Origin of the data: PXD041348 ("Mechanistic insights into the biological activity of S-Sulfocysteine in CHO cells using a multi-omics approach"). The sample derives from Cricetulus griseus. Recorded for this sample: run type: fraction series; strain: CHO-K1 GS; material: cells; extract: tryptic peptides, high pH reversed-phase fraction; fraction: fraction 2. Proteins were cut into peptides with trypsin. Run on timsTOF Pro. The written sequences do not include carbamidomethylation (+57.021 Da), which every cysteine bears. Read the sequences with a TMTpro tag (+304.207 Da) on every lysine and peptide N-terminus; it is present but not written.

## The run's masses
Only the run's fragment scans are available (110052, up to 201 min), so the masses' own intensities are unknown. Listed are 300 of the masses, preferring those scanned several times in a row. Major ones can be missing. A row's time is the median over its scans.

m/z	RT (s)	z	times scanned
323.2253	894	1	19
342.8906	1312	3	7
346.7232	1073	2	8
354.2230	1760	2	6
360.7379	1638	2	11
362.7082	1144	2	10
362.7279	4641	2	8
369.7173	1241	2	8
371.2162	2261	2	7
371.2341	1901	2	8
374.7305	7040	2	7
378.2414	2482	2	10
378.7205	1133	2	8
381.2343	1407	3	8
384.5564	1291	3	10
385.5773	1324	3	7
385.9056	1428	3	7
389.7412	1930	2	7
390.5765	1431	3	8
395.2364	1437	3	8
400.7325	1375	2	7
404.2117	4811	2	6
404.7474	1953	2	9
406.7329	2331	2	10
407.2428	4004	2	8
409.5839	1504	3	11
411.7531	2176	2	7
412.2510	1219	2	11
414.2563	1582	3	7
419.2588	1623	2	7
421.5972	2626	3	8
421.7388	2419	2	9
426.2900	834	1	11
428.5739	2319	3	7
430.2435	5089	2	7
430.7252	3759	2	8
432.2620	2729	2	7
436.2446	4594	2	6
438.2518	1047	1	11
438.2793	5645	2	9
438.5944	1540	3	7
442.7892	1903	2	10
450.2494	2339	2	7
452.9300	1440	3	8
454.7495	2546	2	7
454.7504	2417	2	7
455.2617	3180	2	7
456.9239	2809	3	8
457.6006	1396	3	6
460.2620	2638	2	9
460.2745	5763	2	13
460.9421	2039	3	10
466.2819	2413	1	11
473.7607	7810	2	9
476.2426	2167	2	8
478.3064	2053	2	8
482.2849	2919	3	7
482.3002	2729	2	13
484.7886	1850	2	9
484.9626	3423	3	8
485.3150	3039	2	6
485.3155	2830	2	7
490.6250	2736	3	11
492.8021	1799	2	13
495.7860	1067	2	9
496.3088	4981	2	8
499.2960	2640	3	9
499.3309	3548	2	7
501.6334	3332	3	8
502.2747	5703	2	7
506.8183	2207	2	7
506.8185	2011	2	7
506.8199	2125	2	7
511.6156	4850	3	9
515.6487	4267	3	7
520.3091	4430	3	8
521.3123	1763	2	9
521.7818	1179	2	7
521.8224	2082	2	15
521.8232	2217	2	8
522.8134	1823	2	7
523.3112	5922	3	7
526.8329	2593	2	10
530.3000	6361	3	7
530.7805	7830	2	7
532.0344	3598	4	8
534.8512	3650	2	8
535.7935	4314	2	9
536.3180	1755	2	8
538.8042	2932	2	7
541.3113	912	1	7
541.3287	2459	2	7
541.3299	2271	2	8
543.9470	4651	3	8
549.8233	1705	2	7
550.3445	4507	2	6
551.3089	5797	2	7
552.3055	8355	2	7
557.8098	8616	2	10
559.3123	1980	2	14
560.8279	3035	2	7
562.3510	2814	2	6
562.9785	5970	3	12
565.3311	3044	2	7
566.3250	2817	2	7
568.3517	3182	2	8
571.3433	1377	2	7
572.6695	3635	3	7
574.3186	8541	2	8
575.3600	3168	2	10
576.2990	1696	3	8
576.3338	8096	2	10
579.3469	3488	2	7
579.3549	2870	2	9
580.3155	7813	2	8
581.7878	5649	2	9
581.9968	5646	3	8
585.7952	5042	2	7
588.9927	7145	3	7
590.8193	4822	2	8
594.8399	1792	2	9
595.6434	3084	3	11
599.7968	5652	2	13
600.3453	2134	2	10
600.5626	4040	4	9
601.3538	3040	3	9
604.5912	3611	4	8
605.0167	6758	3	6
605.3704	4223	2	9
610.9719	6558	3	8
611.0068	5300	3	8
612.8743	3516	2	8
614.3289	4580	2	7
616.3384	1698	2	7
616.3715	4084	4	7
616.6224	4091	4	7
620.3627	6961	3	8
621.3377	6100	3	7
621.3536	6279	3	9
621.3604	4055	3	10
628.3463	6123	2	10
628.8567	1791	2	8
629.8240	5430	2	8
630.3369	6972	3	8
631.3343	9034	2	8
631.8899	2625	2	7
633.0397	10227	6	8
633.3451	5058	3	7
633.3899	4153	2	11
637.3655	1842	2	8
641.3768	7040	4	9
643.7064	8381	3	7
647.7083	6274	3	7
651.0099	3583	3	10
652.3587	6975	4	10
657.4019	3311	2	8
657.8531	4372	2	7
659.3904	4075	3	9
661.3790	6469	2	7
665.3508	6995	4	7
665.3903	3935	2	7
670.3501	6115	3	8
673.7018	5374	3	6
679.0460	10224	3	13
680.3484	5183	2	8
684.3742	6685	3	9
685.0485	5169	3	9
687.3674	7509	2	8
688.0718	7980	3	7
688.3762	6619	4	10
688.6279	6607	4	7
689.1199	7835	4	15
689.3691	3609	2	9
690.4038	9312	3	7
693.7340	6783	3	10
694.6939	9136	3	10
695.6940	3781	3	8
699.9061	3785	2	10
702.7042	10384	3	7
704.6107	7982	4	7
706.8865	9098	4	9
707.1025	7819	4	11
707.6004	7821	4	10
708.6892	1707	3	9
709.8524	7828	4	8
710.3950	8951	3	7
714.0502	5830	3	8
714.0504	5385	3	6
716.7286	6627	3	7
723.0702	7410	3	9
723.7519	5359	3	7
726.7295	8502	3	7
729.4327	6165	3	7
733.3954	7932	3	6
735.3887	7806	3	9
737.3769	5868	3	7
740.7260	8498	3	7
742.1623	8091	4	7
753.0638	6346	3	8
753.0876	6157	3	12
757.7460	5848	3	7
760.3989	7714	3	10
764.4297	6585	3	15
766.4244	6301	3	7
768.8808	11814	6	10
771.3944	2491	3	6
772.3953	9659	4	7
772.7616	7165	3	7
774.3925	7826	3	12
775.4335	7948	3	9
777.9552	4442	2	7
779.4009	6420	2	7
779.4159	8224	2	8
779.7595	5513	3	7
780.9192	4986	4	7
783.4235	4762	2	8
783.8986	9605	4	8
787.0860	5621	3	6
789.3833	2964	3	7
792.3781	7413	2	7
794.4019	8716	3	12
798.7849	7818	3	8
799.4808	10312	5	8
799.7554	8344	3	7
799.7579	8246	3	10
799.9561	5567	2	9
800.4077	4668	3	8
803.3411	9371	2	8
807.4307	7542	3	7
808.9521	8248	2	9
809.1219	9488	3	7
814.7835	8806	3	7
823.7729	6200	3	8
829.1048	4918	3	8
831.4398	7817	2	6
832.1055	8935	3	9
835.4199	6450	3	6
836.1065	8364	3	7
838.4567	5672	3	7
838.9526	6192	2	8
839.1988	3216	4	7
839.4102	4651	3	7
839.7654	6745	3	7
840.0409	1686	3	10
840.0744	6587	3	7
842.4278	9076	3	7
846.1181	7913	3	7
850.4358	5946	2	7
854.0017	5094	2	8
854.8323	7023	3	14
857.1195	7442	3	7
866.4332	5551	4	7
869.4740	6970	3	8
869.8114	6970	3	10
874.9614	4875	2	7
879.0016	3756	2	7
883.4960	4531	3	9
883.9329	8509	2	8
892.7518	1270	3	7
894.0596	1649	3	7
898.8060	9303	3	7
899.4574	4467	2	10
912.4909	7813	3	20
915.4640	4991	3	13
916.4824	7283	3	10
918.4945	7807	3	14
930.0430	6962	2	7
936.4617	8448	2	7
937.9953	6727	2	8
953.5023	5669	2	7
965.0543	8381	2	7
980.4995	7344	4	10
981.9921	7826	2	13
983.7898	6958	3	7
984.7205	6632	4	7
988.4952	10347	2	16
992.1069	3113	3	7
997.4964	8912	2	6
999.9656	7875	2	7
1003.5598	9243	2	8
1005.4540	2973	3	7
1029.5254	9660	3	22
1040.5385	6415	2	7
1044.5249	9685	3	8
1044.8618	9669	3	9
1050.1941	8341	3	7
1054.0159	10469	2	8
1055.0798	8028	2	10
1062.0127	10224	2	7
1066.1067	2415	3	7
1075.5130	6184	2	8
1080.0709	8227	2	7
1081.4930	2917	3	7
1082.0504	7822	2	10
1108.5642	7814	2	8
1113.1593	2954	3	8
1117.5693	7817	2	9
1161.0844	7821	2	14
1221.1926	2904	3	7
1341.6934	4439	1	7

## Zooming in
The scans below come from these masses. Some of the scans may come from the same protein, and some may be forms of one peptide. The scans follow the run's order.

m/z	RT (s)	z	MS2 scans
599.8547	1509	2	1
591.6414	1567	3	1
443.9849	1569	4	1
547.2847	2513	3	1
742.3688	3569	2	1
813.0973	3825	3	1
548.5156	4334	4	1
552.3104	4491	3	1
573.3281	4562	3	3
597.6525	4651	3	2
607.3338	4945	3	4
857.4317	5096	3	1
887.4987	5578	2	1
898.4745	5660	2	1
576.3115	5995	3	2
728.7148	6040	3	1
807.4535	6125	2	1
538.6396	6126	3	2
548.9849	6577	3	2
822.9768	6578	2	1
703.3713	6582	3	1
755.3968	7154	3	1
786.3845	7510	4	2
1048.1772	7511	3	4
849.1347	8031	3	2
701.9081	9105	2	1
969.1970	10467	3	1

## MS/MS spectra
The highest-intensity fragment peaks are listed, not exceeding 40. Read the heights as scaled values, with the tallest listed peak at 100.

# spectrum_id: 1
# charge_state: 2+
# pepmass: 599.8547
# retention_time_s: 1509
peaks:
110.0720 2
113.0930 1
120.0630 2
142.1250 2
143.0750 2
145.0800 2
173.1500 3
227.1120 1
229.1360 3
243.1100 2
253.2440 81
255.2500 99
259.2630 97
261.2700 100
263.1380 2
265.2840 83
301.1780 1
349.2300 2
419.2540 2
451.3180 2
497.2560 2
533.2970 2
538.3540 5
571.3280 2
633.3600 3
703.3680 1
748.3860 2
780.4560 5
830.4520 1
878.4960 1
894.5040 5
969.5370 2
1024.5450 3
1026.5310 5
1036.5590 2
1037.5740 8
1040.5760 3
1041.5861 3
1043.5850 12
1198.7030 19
What it could be:
- GGNGASK (90%)
Fragment assignments: y1 = 451.3180 | y2 = 538.3540 | y5 = 780.4560 | b2 = 419.2540 | b3 = 533.2970 | b6 = 748.3860 | precursor = 1198.7030

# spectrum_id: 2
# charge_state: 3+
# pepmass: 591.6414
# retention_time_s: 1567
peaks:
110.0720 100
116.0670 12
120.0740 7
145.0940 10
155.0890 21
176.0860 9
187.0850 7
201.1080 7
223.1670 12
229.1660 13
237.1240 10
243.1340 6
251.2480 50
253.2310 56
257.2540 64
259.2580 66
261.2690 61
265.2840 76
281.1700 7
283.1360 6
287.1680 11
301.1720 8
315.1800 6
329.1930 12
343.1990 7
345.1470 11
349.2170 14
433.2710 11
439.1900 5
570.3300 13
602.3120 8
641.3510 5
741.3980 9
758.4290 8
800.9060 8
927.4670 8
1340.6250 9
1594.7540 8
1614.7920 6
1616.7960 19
What it could be:
- QHCVADTATRPGR (90%)
Fragment assignments: y3 = 329.1930 | y7 = 758.4290 | y12 = 1340.6250 | b1 = 433.2710 | b2 = 570.3300 | y7-NH3 = 741.3980 | y9-NH3 = 927.4670 | Imm-H = 110.0720

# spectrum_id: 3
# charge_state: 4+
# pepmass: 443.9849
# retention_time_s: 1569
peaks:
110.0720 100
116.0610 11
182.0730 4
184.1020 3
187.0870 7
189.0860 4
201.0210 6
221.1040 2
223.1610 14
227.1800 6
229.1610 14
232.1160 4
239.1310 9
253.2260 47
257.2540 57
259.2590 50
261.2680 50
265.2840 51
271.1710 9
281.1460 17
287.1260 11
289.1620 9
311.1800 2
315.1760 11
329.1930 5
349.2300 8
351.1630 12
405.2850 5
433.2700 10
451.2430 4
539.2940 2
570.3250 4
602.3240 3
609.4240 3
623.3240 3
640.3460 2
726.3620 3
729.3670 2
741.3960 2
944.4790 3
The same neutral mass as scan 2, at another charge and at about the same time. The peaks in common include that scan's b1, b2 and y3.
What it could be:
- QHCVADTATRPGR (90%)
Fragment assignments: y3 = 329.1930 | y9 = 944.4790 | b1 = 433.2700 | b2 = 570.3250 | y3-H2O = 311.1800 | y6-NH3 = 640.3460 | y7-NH3 = 741.3960 | a1 = 405.2850 | Imm-H = 110.0720

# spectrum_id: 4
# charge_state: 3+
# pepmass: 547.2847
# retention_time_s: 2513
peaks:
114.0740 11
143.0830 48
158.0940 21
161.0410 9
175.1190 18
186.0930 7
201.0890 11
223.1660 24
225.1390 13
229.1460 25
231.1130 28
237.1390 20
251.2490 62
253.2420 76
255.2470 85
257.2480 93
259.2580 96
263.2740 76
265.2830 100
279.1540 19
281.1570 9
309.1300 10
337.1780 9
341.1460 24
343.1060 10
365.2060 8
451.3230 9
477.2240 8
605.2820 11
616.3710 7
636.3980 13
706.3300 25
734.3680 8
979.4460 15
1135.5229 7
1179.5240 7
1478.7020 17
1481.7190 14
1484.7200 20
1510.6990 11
What it could be:
- RAECLTQCAAR (90%)
Fragment assignments: y1 = 175.1190 | y4 = 477.2240 | y5 = 605.2820 | y6 = 706.3300 | y8 = 979.4460 | y10 = 1179.5240 | y1-NH3 = 158.0940

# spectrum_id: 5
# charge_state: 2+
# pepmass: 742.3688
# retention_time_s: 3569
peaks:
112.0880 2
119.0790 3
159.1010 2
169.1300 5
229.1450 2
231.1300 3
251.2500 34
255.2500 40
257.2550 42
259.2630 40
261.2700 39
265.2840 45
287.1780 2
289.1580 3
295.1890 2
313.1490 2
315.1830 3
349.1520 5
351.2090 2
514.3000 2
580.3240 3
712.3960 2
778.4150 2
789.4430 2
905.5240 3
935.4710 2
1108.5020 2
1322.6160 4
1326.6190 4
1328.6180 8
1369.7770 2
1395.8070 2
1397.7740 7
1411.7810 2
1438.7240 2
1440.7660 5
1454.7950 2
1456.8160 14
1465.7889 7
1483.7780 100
What it could be:
- AECLTQCAAR (60%)
Fragment assignments: y9 = 1108.5020 | b4 = 778.4150 | Imm-R-NH3 = 112.0880

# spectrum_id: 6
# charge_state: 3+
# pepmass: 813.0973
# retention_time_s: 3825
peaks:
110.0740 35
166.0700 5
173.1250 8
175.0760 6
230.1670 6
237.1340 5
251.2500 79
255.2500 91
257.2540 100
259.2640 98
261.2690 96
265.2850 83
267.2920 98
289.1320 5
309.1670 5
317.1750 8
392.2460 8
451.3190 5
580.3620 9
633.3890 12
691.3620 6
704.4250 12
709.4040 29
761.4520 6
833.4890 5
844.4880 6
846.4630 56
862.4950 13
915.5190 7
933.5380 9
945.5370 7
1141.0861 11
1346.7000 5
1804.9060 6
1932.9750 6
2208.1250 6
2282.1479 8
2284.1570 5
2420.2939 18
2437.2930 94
What it could be:
- SLQAGTATDSQQVHEEK (99%)
Fragment assignments: y1 = 451.3190 | y2 = 580.3620 | y3 = 709.4040 | y4 = 846.4630 | y5 = 945.5370 | y14 = 1804.9060 | b1 = 392.2460 | b3 = 633.3890 | b4 = 704.4250 | b5 = 761.4520 | b6 = 862.4950 | b7 = 933.5380 | b6-H2O = 844.4880 | b7-H2O = 915.5190 | precursor = 2437.2930

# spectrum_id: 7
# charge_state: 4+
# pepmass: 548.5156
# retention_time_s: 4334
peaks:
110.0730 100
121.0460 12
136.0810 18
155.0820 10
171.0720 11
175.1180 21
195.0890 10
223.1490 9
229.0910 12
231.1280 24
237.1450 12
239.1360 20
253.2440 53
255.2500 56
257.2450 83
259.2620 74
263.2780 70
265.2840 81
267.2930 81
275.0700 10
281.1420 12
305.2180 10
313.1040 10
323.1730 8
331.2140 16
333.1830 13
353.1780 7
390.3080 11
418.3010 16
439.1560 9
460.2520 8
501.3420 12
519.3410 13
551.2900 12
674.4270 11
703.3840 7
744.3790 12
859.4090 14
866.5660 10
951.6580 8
What it could be:
- LTQACMEGHDFHEGVR (90%)
Fragment assignments: y1 = 175.1180 | y3 = 331.2140 | y4 = 460.2520 | y6 = 744.3790 | y7 = 859.4090 | b1 = 418.3010 | b2 = 519.3410 | b2-H2O = 501.3420 | a1 = 390.3080 | int EGHD = 439.1560 | Imm-H = 110.0730

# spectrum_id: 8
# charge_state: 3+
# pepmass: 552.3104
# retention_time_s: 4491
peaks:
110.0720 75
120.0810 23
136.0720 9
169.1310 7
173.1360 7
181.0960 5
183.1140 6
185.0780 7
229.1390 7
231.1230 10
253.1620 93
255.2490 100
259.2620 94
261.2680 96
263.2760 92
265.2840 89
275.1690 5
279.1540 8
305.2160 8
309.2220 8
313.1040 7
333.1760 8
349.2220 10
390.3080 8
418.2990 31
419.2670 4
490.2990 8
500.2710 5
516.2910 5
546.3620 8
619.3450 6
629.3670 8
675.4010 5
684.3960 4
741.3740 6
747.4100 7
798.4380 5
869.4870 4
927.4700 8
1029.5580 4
What it could be:
- IHAGDEVIQVNR (90%)
Fragment assignments: y4 = 516.2910 | y5 = 629.3670 | b1 = 418.2990 | b5 = 798.4380 | b6 = 927.4700 | a1 = 390.3080 | Imm-H = 110.0720

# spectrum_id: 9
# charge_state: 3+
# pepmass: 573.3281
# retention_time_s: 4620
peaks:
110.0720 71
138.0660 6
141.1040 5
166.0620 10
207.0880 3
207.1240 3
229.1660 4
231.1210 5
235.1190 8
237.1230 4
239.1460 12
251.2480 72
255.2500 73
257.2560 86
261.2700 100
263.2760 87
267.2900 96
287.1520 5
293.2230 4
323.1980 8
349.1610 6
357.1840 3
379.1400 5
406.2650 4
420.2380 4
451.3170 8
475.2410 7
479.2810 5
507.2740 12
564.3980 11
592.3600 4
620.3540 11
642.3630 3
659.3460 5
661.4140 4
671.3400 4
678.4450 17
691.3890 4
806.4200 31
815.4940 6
What it could be:
- DSIADPHNLK (99%)
Fragment assignments: y1 = 451.3170 | y2 = 564.3980 | y3 = 678.4450 | y4 = 815.4940 | b1 = 420.2380 | b2 = 507.2740 | b3 = 620.3540 | b4 = 691.3890 | b5 = 806.4200 | y3-NH3 = 661.4140 | a2 = 479.2810 | a3 = 592.3600 | int PHN = 349.1610 | Imm-H = 110.0720

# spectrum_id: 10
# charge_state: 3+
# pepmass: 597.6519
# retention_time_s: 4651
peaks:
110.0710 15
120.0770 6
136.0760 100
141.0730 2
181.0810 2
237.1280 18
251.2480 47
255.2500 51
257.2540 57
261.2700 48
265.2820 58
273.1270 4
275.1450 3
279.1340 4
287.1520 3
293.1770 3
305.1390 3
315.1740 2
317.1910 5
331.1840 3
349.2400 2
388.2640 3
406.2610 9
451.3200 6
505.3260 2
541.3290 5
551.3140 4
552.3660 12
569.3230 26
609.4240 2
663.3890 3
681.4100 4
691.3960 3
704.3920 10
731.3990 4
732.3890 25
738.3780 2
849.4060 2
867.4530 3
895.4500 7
What it could be:
- TYYYNTETK (99%)
Fragment assignments: y1 = 451.3200 | y2 = 552.3660 | y3 = 681.4100 | b1 = 406.2610 | b2 = 569.3230 | b3 = 732.3890 | b4 = 895.4500 | y3-H2O = 663.3890 | b2-H2O = 551.3140 | a2 = 541.3290 | a3 = 704.3920 | a4 = 867.4530 | Imm-Y = 136.0760

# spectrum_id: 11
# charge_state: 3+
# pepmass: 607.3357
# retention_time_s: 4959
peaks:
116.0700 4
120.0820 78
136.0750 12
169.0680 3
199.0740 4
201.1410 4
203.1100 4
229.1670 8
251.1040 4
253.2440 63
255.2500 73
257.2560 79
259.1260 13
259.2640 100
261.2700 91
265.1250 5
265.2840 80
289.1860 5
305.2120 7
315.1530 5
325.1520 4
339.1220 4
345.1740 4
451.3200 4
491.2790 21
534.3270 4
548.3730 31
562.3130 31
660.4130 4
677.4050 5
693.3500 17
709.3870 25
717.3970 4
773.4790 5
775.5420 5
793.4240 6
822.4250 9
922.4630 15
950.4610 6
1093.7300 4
What it could be:
- SWDQEPPQPK (90%)
Fragment assignments: y1 = 451.3200 | y2 = 548.3730 | y4 = 773.4790 | b3 = 693.3500 | b5 = 950.4610 | y6-H2O++ = 491.2790 | a5 = 922.4630 | whole tag = 305.2120

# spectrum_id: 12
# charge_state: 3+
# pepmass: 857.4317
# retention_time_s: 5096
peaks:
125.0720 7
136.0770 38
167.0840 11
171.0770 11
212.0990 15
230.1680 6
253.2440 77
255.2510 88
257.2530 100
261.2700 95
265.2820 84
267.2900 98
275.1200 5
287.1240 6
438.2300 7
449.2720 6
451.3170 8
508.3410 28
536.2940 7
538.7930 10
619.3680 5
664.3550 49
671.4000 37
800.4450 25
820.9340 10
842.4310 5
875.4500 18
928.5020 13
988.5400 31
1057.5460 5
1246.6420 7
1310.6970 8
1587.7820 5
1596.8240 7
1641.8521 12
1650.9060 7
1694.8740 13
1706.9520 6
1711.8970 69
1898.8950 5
What it could be:
- GSSQPNLSTSYSEQEYGK (99%)
Fragment assignments: y1 = 451.3170 | y2 = 508.3410 | y3 = 671.4000 | y4 = 800.4450 | y5 = 928.5020 | y6 = 1057.5460 | b2 = 449.2720 | b3 = 536.2940 | b4 = 664.3550 | b6 = 875.4500 | b7 = 988.5400 | Imm-Y = 136.0770

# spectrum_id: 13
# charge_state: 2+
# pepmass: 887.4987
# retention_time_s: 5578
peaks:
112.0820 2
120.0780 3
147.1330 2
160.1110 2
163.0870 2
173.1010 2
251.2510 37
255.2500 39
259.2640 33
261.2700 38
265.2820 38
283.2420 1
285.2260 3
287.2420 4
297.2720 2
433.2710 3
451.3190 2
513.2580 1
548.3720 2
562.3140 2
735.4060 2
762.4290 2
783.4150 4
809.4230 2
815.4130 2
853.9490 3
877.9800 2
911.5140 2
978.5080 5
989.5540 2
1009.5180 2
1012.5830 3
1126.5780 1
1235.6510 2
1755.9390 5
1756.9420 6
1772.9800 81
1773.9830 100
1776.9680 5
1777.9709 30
What it could be:
- QETVTDFTPK (90%)
Fragment assignments: y1 = 451.3190 | y2 = 548.3720 | y5 = 911.5140 | b1 = 433.2710 | b2 = 562.3140 | b4 = 762.4290 | b6 = 978.5080 | precursor = 1773.9830

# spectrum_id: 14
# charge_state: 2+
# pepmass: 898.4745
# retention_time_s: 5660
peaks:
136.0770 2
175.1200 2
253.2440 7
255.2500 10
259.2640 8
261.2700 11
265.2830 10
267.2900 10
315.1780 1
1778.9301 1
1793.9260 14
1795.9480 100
What it could be:
- ALSQYQTELGEPR (60%)
Fragment assignments: y1 = 175.1200 | precursor = 1795.9480 | Imm-Y = 136.0770

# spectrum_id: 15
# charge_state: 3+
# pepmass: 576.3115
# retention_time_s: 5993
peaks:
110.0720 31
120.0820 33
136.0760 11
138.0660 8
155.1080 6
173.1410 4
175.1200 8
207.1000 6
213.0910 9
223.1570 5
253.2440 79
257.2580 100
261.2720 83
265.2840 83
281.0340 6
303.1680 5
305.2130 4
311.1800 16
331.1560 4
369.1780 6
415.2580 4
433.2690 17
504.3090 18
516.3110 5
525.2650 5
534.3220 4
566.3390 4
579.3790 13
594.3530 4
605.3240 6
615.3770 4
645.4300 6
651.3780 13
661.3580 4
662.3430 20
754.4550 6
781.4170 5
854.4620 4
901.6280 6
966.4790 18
What it could be:
- QGDGVPDLVHVMR (90%)
Fragment assignments: y1 = 175.1200 | b1 = 433.2690 | b3 = 605.3240 | b4 = 662.3430 | y4-NH3 = 525.2650 | Imm-H = 110.0720 | whole tag = 305.2130

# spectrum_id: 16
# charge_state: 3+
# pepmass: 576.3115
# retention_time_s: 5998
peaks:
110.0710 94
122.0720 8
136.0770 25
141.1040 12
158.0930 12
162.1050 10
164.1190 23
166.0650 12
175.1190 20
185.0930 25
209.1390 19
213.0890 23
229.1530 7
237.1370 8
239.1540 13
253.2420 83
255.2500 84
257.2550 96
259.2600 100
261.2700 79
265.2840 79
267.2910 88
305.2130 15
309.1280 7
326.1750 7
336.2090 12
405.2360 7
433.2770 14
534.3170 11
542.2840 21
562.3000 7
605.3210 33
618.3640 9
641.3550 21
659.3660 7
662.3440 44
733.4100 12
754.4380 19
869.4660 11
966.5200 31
Same precursor as scan 15 and at about the same time. Recurring here: that scan's b1, b3, b4 and y1.
What it could be:
- QGDGVPDLVHVMR (99%)
Fragment assignments: y1 = 175.1190 | y4 = 542.2840 | y5 = 641.3550 | y6 = 754.4380 | y7 = 869.4660 | y8 = 966.5200 | b1 = 433.2770 | b3 = 605.3210 | b4 = 662.3440 | y1-NH3 = 158.0930 | int PDLVH = 562.3000 | Imm-H = 110.0710 | whole tag = 305.2130

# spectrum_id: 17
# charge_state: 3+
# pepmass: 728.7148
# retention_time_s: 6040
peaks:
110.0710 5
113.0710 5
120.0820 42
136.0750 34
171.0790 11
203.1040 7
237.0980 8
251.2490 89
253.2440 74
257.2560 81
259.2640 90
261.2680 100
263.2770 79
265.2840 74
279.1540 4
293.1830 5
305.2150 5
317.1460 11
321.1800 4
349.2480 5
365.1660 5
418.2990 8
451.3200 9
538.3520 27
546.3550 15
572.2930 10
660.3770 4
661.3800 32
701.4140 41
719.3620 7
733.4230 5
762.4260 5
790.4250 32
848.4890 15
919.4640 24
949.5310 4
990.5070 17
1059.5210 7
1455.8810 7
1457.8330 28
What it could be:
- LQDEEASTGTFYSK (99%)
Fragment assignments: y1 = 451.3200 | y2 = 538.3520 | y3 = 701.4140 | y4 = 848.4890 | y5 = 949.5310 | b1 = 418.2990 | b2 = 546.3550 | b3 = 661.3800 | b4 = 790.4250 | b5 = 919.4640 | b6 = 990.5070 | b7-H2O = 1059.5210 | a4 = 762.4260 | int ASTG = 317.1460 | Imm-F = 120.0820 | Imm-Y = 136.0750 | whole tag = 305.2150

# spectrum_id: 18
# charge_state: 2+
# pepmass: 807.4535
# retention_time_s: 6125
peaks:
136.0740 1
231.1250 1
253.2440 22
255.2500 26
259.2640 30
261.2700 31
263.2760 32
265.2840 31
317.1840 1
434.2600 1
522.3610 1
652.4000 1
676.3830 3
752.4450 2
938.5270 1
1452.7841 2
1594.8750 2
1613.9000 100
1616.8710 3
What it could be:
- ELEWTEAK (90%)
Fragment assignments: y2 = 522.3610 | y4 = 752.4450 | y5 = 938.5270 | b1 = 434.2600 | b3 = 676.3830 | precursor = 1613.9000

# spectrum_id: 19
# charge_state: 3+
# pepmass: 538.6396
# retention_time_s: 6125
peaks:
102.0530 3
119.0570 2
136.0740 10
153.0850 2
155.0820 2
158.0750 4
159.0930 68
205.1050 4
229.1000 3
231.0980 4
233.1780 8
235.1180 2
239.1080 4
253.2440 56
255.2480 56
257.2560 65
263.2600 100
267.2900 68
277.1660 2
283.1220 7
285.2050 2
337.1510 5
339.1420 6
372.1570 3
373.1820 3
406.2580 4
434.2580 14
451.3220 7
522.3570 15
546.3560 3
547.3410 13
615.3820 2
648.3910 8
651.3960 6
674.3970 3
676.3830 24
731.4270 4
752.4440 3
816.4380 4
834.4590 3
The same neutral mass as scan 18, at another charge and at about the same time. Recurring here: that scan's b1, b3, y2 and y4.
What it could be:
- ELEWTEAK (99%)
Fragment assignments: y1 = 451.3220 | y2 = 522.3570 | y3 = 651.3960 | y4 = 752.4440 | b1 = 434.2580 | b2 = 547.3410 | b3 = 676.3830 | a1 = 406.2580 | a3 = 648.3910 | Imm-W = 159.0930

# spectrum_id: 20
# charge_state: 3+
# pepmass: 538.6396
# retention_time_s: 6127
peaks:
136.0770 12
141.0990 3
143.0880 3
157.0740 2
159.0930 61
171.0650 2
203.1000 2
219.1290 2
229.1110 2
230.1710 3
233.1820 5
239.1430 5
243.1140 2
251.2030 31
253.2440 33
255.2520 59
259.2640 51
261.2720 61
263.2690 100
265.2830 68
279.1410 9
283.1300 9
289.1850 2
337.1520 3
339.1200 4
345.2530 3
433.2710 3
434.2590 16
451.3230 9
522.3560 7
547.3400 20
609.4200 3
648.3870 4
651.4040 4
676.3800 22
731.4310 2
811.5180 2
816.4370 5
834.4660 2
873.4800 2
The same precursor as scan 19 and at about the same time. Shared peaks include that scan's b1, b2, b3, y1, y2 and y3.
What it could be:
- ELEWTEAK (98%)
Fragment assignments: y1 = 451.3230 | y2 = 522.3560 | y3 = 651.4040 | b1 = 434.2590 | b2 = 547.3400 | b3 = 676.3800 | a3 = 648.3870 | Imm-W = 159.0930

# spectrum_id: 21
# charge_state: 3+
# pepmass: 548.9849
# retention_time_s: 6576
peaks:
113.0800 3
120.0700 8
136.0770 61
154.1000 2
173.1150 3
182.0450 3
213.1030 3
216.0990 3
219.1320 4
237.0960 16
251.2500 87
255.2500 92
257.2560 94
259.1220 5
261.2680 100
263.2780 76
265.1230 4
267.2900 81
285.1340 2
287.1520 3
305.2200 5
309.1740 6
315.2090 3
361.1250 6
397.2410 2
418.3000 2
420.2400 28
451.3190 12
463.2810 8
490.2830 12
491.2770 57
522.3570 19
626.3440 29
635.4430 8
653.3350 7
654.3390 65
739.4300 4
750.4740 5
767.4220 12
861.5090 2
What it could be:
- DAYLQDLAK (99%)
Fragment assignments: y1 = 451.3190 | y2 = 522.3570 | y3 = 635.4430 | y4 = 750.4740 | b1 = 420.2400 | b2 = 491.2770 | b3 = 654.3390 | b4 = 767.4220 | y5-NH3 = 861.5090 | a2 = 463.2810 | a3 = 626.3440 | a4 = 739.4300 | Imm-Y = 136.0770

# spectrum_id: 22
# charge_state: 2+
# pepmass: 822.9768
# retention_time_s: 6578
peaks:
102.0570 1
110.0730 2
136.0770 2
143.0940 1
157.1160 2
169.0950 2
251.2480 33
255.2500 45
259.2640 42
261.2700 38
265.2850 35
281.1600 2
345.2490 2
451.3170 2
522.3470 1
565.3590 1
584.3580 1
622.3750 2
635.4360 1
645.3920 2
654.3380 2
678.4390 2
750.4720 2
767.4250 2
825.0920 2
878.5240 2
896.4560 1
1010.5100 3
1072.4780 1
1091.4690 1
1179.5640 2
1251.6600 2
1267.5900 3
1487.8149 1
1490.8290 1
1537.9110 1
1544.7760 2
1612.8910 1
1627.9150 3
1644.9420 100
The same neutral mass as scan 21, at another charge and at about the same time. Shared peaks include that scan's b3, b4, y1, y2, y3 and y4.
What it could be:
- DAYLQDLAK (90%)
Fragment assignments: y1 = 451.3170 | y2 = 522.3470 | y3 = 635.4360 | y4 = 750.4720 | y5 = 878.5240 | b3 = 654.3380 | b4 = 767.4250 | b6 = 1010.5100 | precursor = 1644.9420 | Imm-Y = 136.0770

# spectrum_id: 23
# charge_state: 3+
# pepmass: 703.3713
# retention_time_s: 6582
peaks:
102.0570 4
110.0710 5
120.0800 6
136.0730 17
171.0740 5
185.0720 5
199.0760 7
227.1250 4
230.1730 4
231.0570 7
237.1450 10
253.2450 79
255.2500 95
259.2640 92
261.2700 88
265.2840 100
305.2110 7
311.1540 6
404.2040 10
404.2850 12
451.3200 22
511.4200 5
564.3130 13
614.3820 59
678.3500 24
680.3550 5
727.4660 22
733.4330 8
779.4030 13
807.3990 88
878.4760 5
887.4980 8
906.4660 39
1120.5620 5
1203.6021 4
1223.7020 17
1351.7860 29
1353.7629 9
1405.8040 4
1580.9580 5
What it could be:
- VCNEVVDTCLYK (99%)
Fragment assignments: y1 = 451.3200 | y2 = 614.3820 | y3 = 727.4660 | y4 = 887.4980 | b1 = 404.2850 | b2 = 564.3130 | b3 = 678.3500 | b4 = 807.3990 | b5 = 906.4660 | b7 = 1120.5620 | b8-H2O = 1203.6021 | a4 = 779.4030 | a5 = 878.4760

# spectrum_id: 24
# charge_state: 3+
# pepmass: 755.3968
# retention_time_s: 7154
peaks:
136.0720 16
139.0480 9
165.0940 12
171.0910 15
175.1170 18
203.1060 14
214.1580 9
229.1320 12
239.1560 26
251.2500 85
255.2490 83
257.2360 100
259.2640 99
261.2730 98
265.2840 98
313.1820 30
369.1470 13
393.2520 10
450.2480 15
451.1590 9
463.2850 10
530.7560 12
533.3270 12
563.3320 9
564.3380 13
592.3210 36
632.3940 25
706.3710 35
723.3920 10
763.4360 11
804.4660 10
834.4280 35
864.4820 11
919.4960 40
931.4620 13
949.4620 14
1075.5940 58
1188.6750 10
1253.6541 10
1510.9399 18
What it could be:
- TGENQNQLGVDQIIFQR (90%)
Fragment assignments: y1 = 175.1170 | y3 = 450.2480 | y4 = 563.3320 | y6 = 804.4660 | y7 = 919.4960 | y9 = 1075.5940 | y10 = 1188.6750 | b2 = 463.2850 | b3 = 592.3210 | b4 = 706.3710 | b5 = 834.4280 | b6-NH3 = 931.4620 | a3 = 564.3380

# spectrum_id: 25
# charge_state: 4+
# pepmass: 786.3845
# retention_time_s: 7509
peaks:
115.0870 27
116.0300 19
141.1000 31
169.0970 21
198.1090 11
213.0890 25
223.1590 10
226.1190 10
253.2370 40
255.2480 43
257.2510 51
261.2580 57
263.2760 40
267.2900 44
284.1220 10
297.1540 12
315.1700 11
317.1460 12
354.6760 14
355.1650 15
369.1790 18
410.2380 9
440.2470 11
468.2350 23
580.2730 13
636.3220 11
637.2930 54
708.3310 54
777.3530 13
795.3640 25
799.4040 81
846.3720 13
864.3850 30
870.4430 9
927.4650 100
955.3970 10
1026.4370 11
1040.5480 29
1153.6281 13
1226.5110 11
What it could be:
- DCGASCAAEPDAALPAQLLGAPQSASGPR (90%)
Fragment assignments: y8 = 799.4040 | y9 = 870.4430 | y10 = 927.4650 | y11 = 1040.5480 | y12 = 1153.6281 | b2 = 580.2730 | b3 = 637.2930 | b4 = 708.3310 | b5 = 795.3640 | b6 = 955.3970 | b7 = 1026.4370 | b9 = 1226.5110 | b5-H2O = 777.3530 | int PA = 169.0970 | int PD = 213.0890 | int PQ = 226.1190 | int PDA = 284.1220 | int PAQ = 297.1540 | int AAEP = 369.1790 | int LPAQ = 410.2380

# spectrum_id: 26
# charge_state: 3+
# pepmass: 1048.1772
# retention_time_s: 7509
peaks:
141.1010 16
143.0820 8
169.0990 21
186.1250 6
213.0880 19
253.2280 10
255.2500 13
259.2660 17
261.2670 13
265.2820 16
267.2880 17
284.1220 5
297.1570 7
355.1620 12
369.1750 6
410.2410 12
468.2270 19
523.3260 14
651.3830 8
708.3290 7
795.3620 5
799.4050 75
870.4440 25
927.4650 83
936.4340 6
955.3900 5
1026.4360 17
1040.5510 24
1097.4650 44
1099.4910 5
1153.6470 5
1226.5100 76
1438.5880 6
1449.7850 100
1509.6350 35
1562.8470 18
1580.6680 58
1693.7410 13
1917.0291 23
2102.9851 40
Same neutral mass as scan 25, in a different charge state and at about the same time. Recurring here: that scan's b6, b7, b9, y8, y9, y10, y11 and y12.
What it could be:
- DCGASCAAEPDAALPAQLLGAPQSASGPR (99%)
Fragment assignments: y8 = 799.4050 | y9 = 870.4440 | y10 = 927.4650 | y11 = 1040.5510 | y12 = 1153.6470 | y15 = 1449.7850 | y16 = 1562.8470 | y20 = 1917.0291 | b4 = 708.3290 | b5 = 795.3620 | b6 = 955.3900 | b7 = 1026.4360 | b8 = 1097.4650 | b9 = 1226.5100 | b11 = 1438.5880 | b12 = 1509.6350 | b13 = 1580.6680 | b14 = 1693.7410 | b18 = 2102.9851 | int PA-CO = 141.1010 | int AA = 143.0820 | int PA = 169.0990 | int PD = 213.0880 | int PDA = 284.1220 | int PAQ = 297.1570 | int PDAA = 355.1620 | int AAEP = 369.1750 | int LPAQ = 410.2410 | int PAQLL = 523.3260

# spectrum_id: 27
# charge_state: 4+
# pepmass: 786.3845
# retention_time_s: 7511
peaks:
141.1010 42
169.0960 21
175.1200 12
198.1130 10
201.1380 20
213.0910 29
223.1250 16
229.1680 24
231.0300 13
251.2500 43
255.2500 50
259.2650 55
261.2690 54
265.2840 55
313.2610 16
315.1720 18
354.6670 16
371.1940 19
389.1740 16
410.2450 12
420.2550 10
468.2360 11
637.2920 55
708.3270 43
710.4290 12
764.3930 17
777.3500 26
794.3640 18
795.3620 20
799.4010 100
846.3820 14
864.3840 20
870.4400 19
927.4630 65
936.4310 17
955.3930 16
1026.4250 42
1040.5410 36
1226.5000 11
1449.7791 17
Same precursor as scan 25 and at about the same time. Shared peaks include that scan's b5, b6, b7, b9, y8, y9, y10 and y11.
What it could be:
- DCGASCAAEPDAALPAQLLGAPQSASGPR (90%)
Fragment assignments: y1 = 175.1200 | y8 = 799.4010 | y9 = 870.4400 | y10 = 927.4630 | y11 = 1040.5410 | y15 = 1449.7791 | b3 = 637.2920 | b4 = 708.3270 | b5 = 795.3620 | b6 = 955.3930 | b7 = 1026.4250 | b9 = 1226.5000 | b5-H2O = 777.3500 | int PA-CO = 141.1010 | int PA = 169.0960 | int DAAL = 371.1940

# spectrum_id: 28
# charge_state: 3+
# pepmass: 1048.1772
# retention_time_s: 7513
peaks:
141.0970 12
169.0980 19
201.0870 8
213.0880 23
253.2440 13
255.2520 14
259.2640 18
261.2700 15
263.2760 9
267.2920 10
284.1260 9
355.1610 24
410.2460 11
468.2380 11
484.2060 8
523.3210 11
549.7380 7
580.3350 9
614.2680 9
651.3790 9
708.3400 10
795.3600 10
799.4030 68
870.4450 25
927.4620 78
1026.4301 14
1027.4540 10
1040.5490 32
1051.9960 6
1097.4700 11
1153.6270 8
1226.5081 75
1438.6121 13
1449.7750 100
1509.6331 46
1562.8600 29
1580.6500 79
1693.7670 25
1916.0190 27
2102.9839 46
Same precursor as scan 26 and at about the same time. Shared peaks include that scan's b18, y8, y9, y10, y11, y12, y15 and y16.
What it could be:
- DCGASCAAEPDAALPAQLLGAPQSASGPR (99%)
Fragment assignments: y8 = 799.4030 | y9 = 870.4450 | y10 = 927.4620 | y11 = 1040.5490 | y12 = 1153.6270 | y15 = 1449.7750 | y16 = 1562.8600 | b4 = 708.3400 | b5 = 795.3600 | b7 = 1026.4301 | b8 = 1097.4700 | b9 = 1226.5081 | b11 = 1438.6121 | b12 = 1509.6331 | b13 = 1580.6500 | b14 = 1693.7670 | b18 = 2102.9839 | int PA = 169.0980 | int AE = 201.0870 | int PD = 213.0880 | int PDA = 284.1260 | int PDAA = 355.1610 | int PAQLL = 523.3210

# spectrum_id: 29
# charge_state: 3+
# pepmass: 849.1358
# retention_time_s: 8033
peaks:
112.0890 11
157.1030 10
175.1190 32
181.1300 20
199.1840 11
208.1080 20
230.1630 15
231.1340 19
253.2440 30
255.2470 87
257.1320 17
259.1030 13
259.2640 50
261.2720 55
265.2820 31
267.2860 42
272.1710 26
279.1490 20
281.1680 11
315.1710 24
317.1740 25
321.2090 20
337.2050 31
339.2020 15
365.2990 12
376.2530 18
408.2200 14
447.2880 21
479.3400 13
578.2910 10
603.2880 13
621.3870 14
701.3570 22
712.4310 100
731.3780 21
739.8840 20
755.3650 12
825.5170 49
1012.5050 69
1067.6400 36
What it could be:
- AAPPALLEPLQQPVDVSQDPR (90%)
Fragment assignments: y1 = 175.1190 | y2 = 272.1710 | y6 = 701.3570 | y9 = 1012.5050 | y13++ = 739.8840 | b1 = 376.2530 | b2 = 447.2880 | b5 = 712.4310 | b6 = 825.5170 | b8 = 1067.6400 | int PLQ = 339.2020

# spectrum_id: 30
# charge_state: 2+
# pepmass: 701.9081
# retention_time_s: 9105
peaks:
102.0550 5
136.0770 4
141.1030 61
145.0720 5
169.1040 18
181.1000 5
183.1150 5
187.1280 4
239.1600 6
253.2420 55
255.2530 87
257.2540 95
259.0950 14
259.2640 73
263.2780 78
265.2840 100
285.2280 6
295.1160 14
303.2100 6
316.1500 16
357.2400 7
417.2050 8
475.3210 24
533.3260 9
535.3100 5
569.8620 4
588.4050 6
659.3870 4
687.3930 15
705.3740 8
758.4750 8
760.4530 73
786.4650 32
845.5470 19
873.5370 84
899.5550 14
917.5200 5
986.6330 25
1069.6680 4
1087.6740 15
What it could be:
- AVLDGLLTPAE (99%)
Fragment assignments: y3 = 316.1500 | y4 = 417.2050 | b2 = 475.3210 | b3 = 588.4050 | b5 = 760.4530 | b6 = 873.5370 | b7 = 986.6330 | b8 = 1087.6740 | b8-H2O = 1069.6680 | a6 = 845.5470 | Imm-E = 102.0550

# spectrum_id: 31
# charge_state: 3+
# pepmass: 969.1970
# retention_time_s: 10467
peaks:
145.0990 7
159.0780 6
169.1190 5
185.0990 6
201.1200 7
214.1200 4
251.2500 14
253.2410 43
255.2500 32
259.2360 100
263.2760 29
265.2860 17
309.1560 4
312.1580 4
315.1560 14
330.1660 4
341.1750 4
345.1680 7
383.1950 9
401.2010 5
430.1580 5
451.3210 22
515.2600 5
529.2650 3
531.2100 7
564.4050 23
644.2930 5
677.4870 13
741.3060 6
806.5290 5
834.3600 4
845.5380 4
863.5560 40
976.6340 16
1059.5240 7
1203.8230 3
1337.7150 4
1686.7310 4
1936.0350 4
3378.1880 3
What it could be: unknown

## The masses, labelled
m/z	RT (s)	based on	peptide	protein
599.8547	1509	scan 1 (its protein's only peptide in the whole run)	GGNGASK	Uncharacterized protein (G3HPI9) (rests on one peptide)
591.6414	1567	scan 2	QHCVADTATRPGR	P3h3
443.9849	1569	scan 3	QHCVADTATRPGR	P3h3
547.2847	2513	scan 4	RAECLTQCAAR	P3h3
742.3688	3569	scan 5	AECLTQCAAR (uncertain)	P3h3, if the peptide is right
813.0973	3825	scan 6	SLQAGTATDSQQVHEEK	Fancd2
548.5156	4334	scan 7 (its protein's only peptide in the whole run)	LTQACMEGHDFHEGVR	Hibch (rests on one peptide)
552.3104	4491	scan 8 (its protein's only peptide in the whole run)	IHAGDEVIQVNR	Cnksr3 (rests on one peptide)
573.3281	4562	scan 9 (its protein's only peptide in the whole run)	DSIADPHNLK	Oxaloacetate tautomerase FAHD2A, mitochondrial (G3H030) (rests on one peptide)
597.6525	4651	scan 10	TYYYNTETK	Prpf40a
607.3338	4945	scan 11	SWDQEPPQPK	P3h3
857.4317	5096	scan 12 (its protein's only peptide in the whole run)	GSSQPNLSTSYSEQEYGK	Mitogen-activated protein kinase 7 (G3GVJ3) (rests on one peptide)
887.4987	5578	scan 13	QETVTDFTPK	Prpf40a
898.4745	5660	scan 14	ALSQYQTELGEPR (uncertain)	P3h3, if the peptide is right
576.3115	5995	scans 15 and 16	QGDGVPDLVHVMR	Ppm1a
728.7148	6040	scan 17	LQDEEASTGTFYSK	Fancd2
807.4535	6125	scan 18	ELEWTEAK	P3h3
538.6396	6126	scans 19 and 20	ELEWTEAK	P3h3
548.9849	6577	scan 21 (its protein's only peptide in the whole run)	DAYLQDLAK	Surf6 (rests on one peptide)
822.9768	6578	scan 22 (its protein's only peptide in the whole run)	DAYLQDLAK	Surf6 (rests on one peptide)
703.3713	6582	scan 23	VCNEVVDTCLYK	Ppm1a
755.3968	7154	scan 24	TGENQNQLGVDQIIFQR	Fancd2
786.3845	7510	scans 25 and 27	DCGASCAAEPDAALPAQLLGAPQSASGPR	P3h3
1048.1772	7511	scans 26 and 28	DCGASCAAEPDAALPAQLLGAPQSASGPR	P3h3
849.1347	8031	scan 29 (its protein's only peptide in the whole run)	AAPPALLEPLQQPVDVSQDPR	Med25 (rests on one peptide)
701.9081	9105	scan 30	AVLDGLLTPAE	P3h3
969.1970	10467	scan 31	unknown	-

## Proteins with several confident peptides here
- Scans 2, 3, 4, 11, 18, 19, 20, 25, 26, 27, 28 and 30: 6 peptides of procollagen-proline 3-dioxygenase (P3h3, A0A8C2LBU3). These scans cover residues 79-107, 120-130, 293-305, 427-436, 465-475 and 679-686 of its 736 residues. Scans 5 and 14 may belong here too.
- Scans 6, 17 and 24: 3 peptides of Fanconi anemia group D2 protein isoform X1 (Fancd2, A0A9J7GFM5). These scans cover residues 61-77, 120-133 and 1266-1282 of its 1470 residues.
- Scans 10 and 13: 2 peptides of Pre-mRNA-processing factor 40 homolog A (Prpf40a, A0A9J7G865). These scans cover residues 235-243 and 441-450 of its 1036 residues.
- Scans 15, 16 and 23: 2 peptides of Protein phosphatase 1A (Ppm1a, A0A9J7G243). These scans cover residues 281-292 and 337-349 of its 396 residues.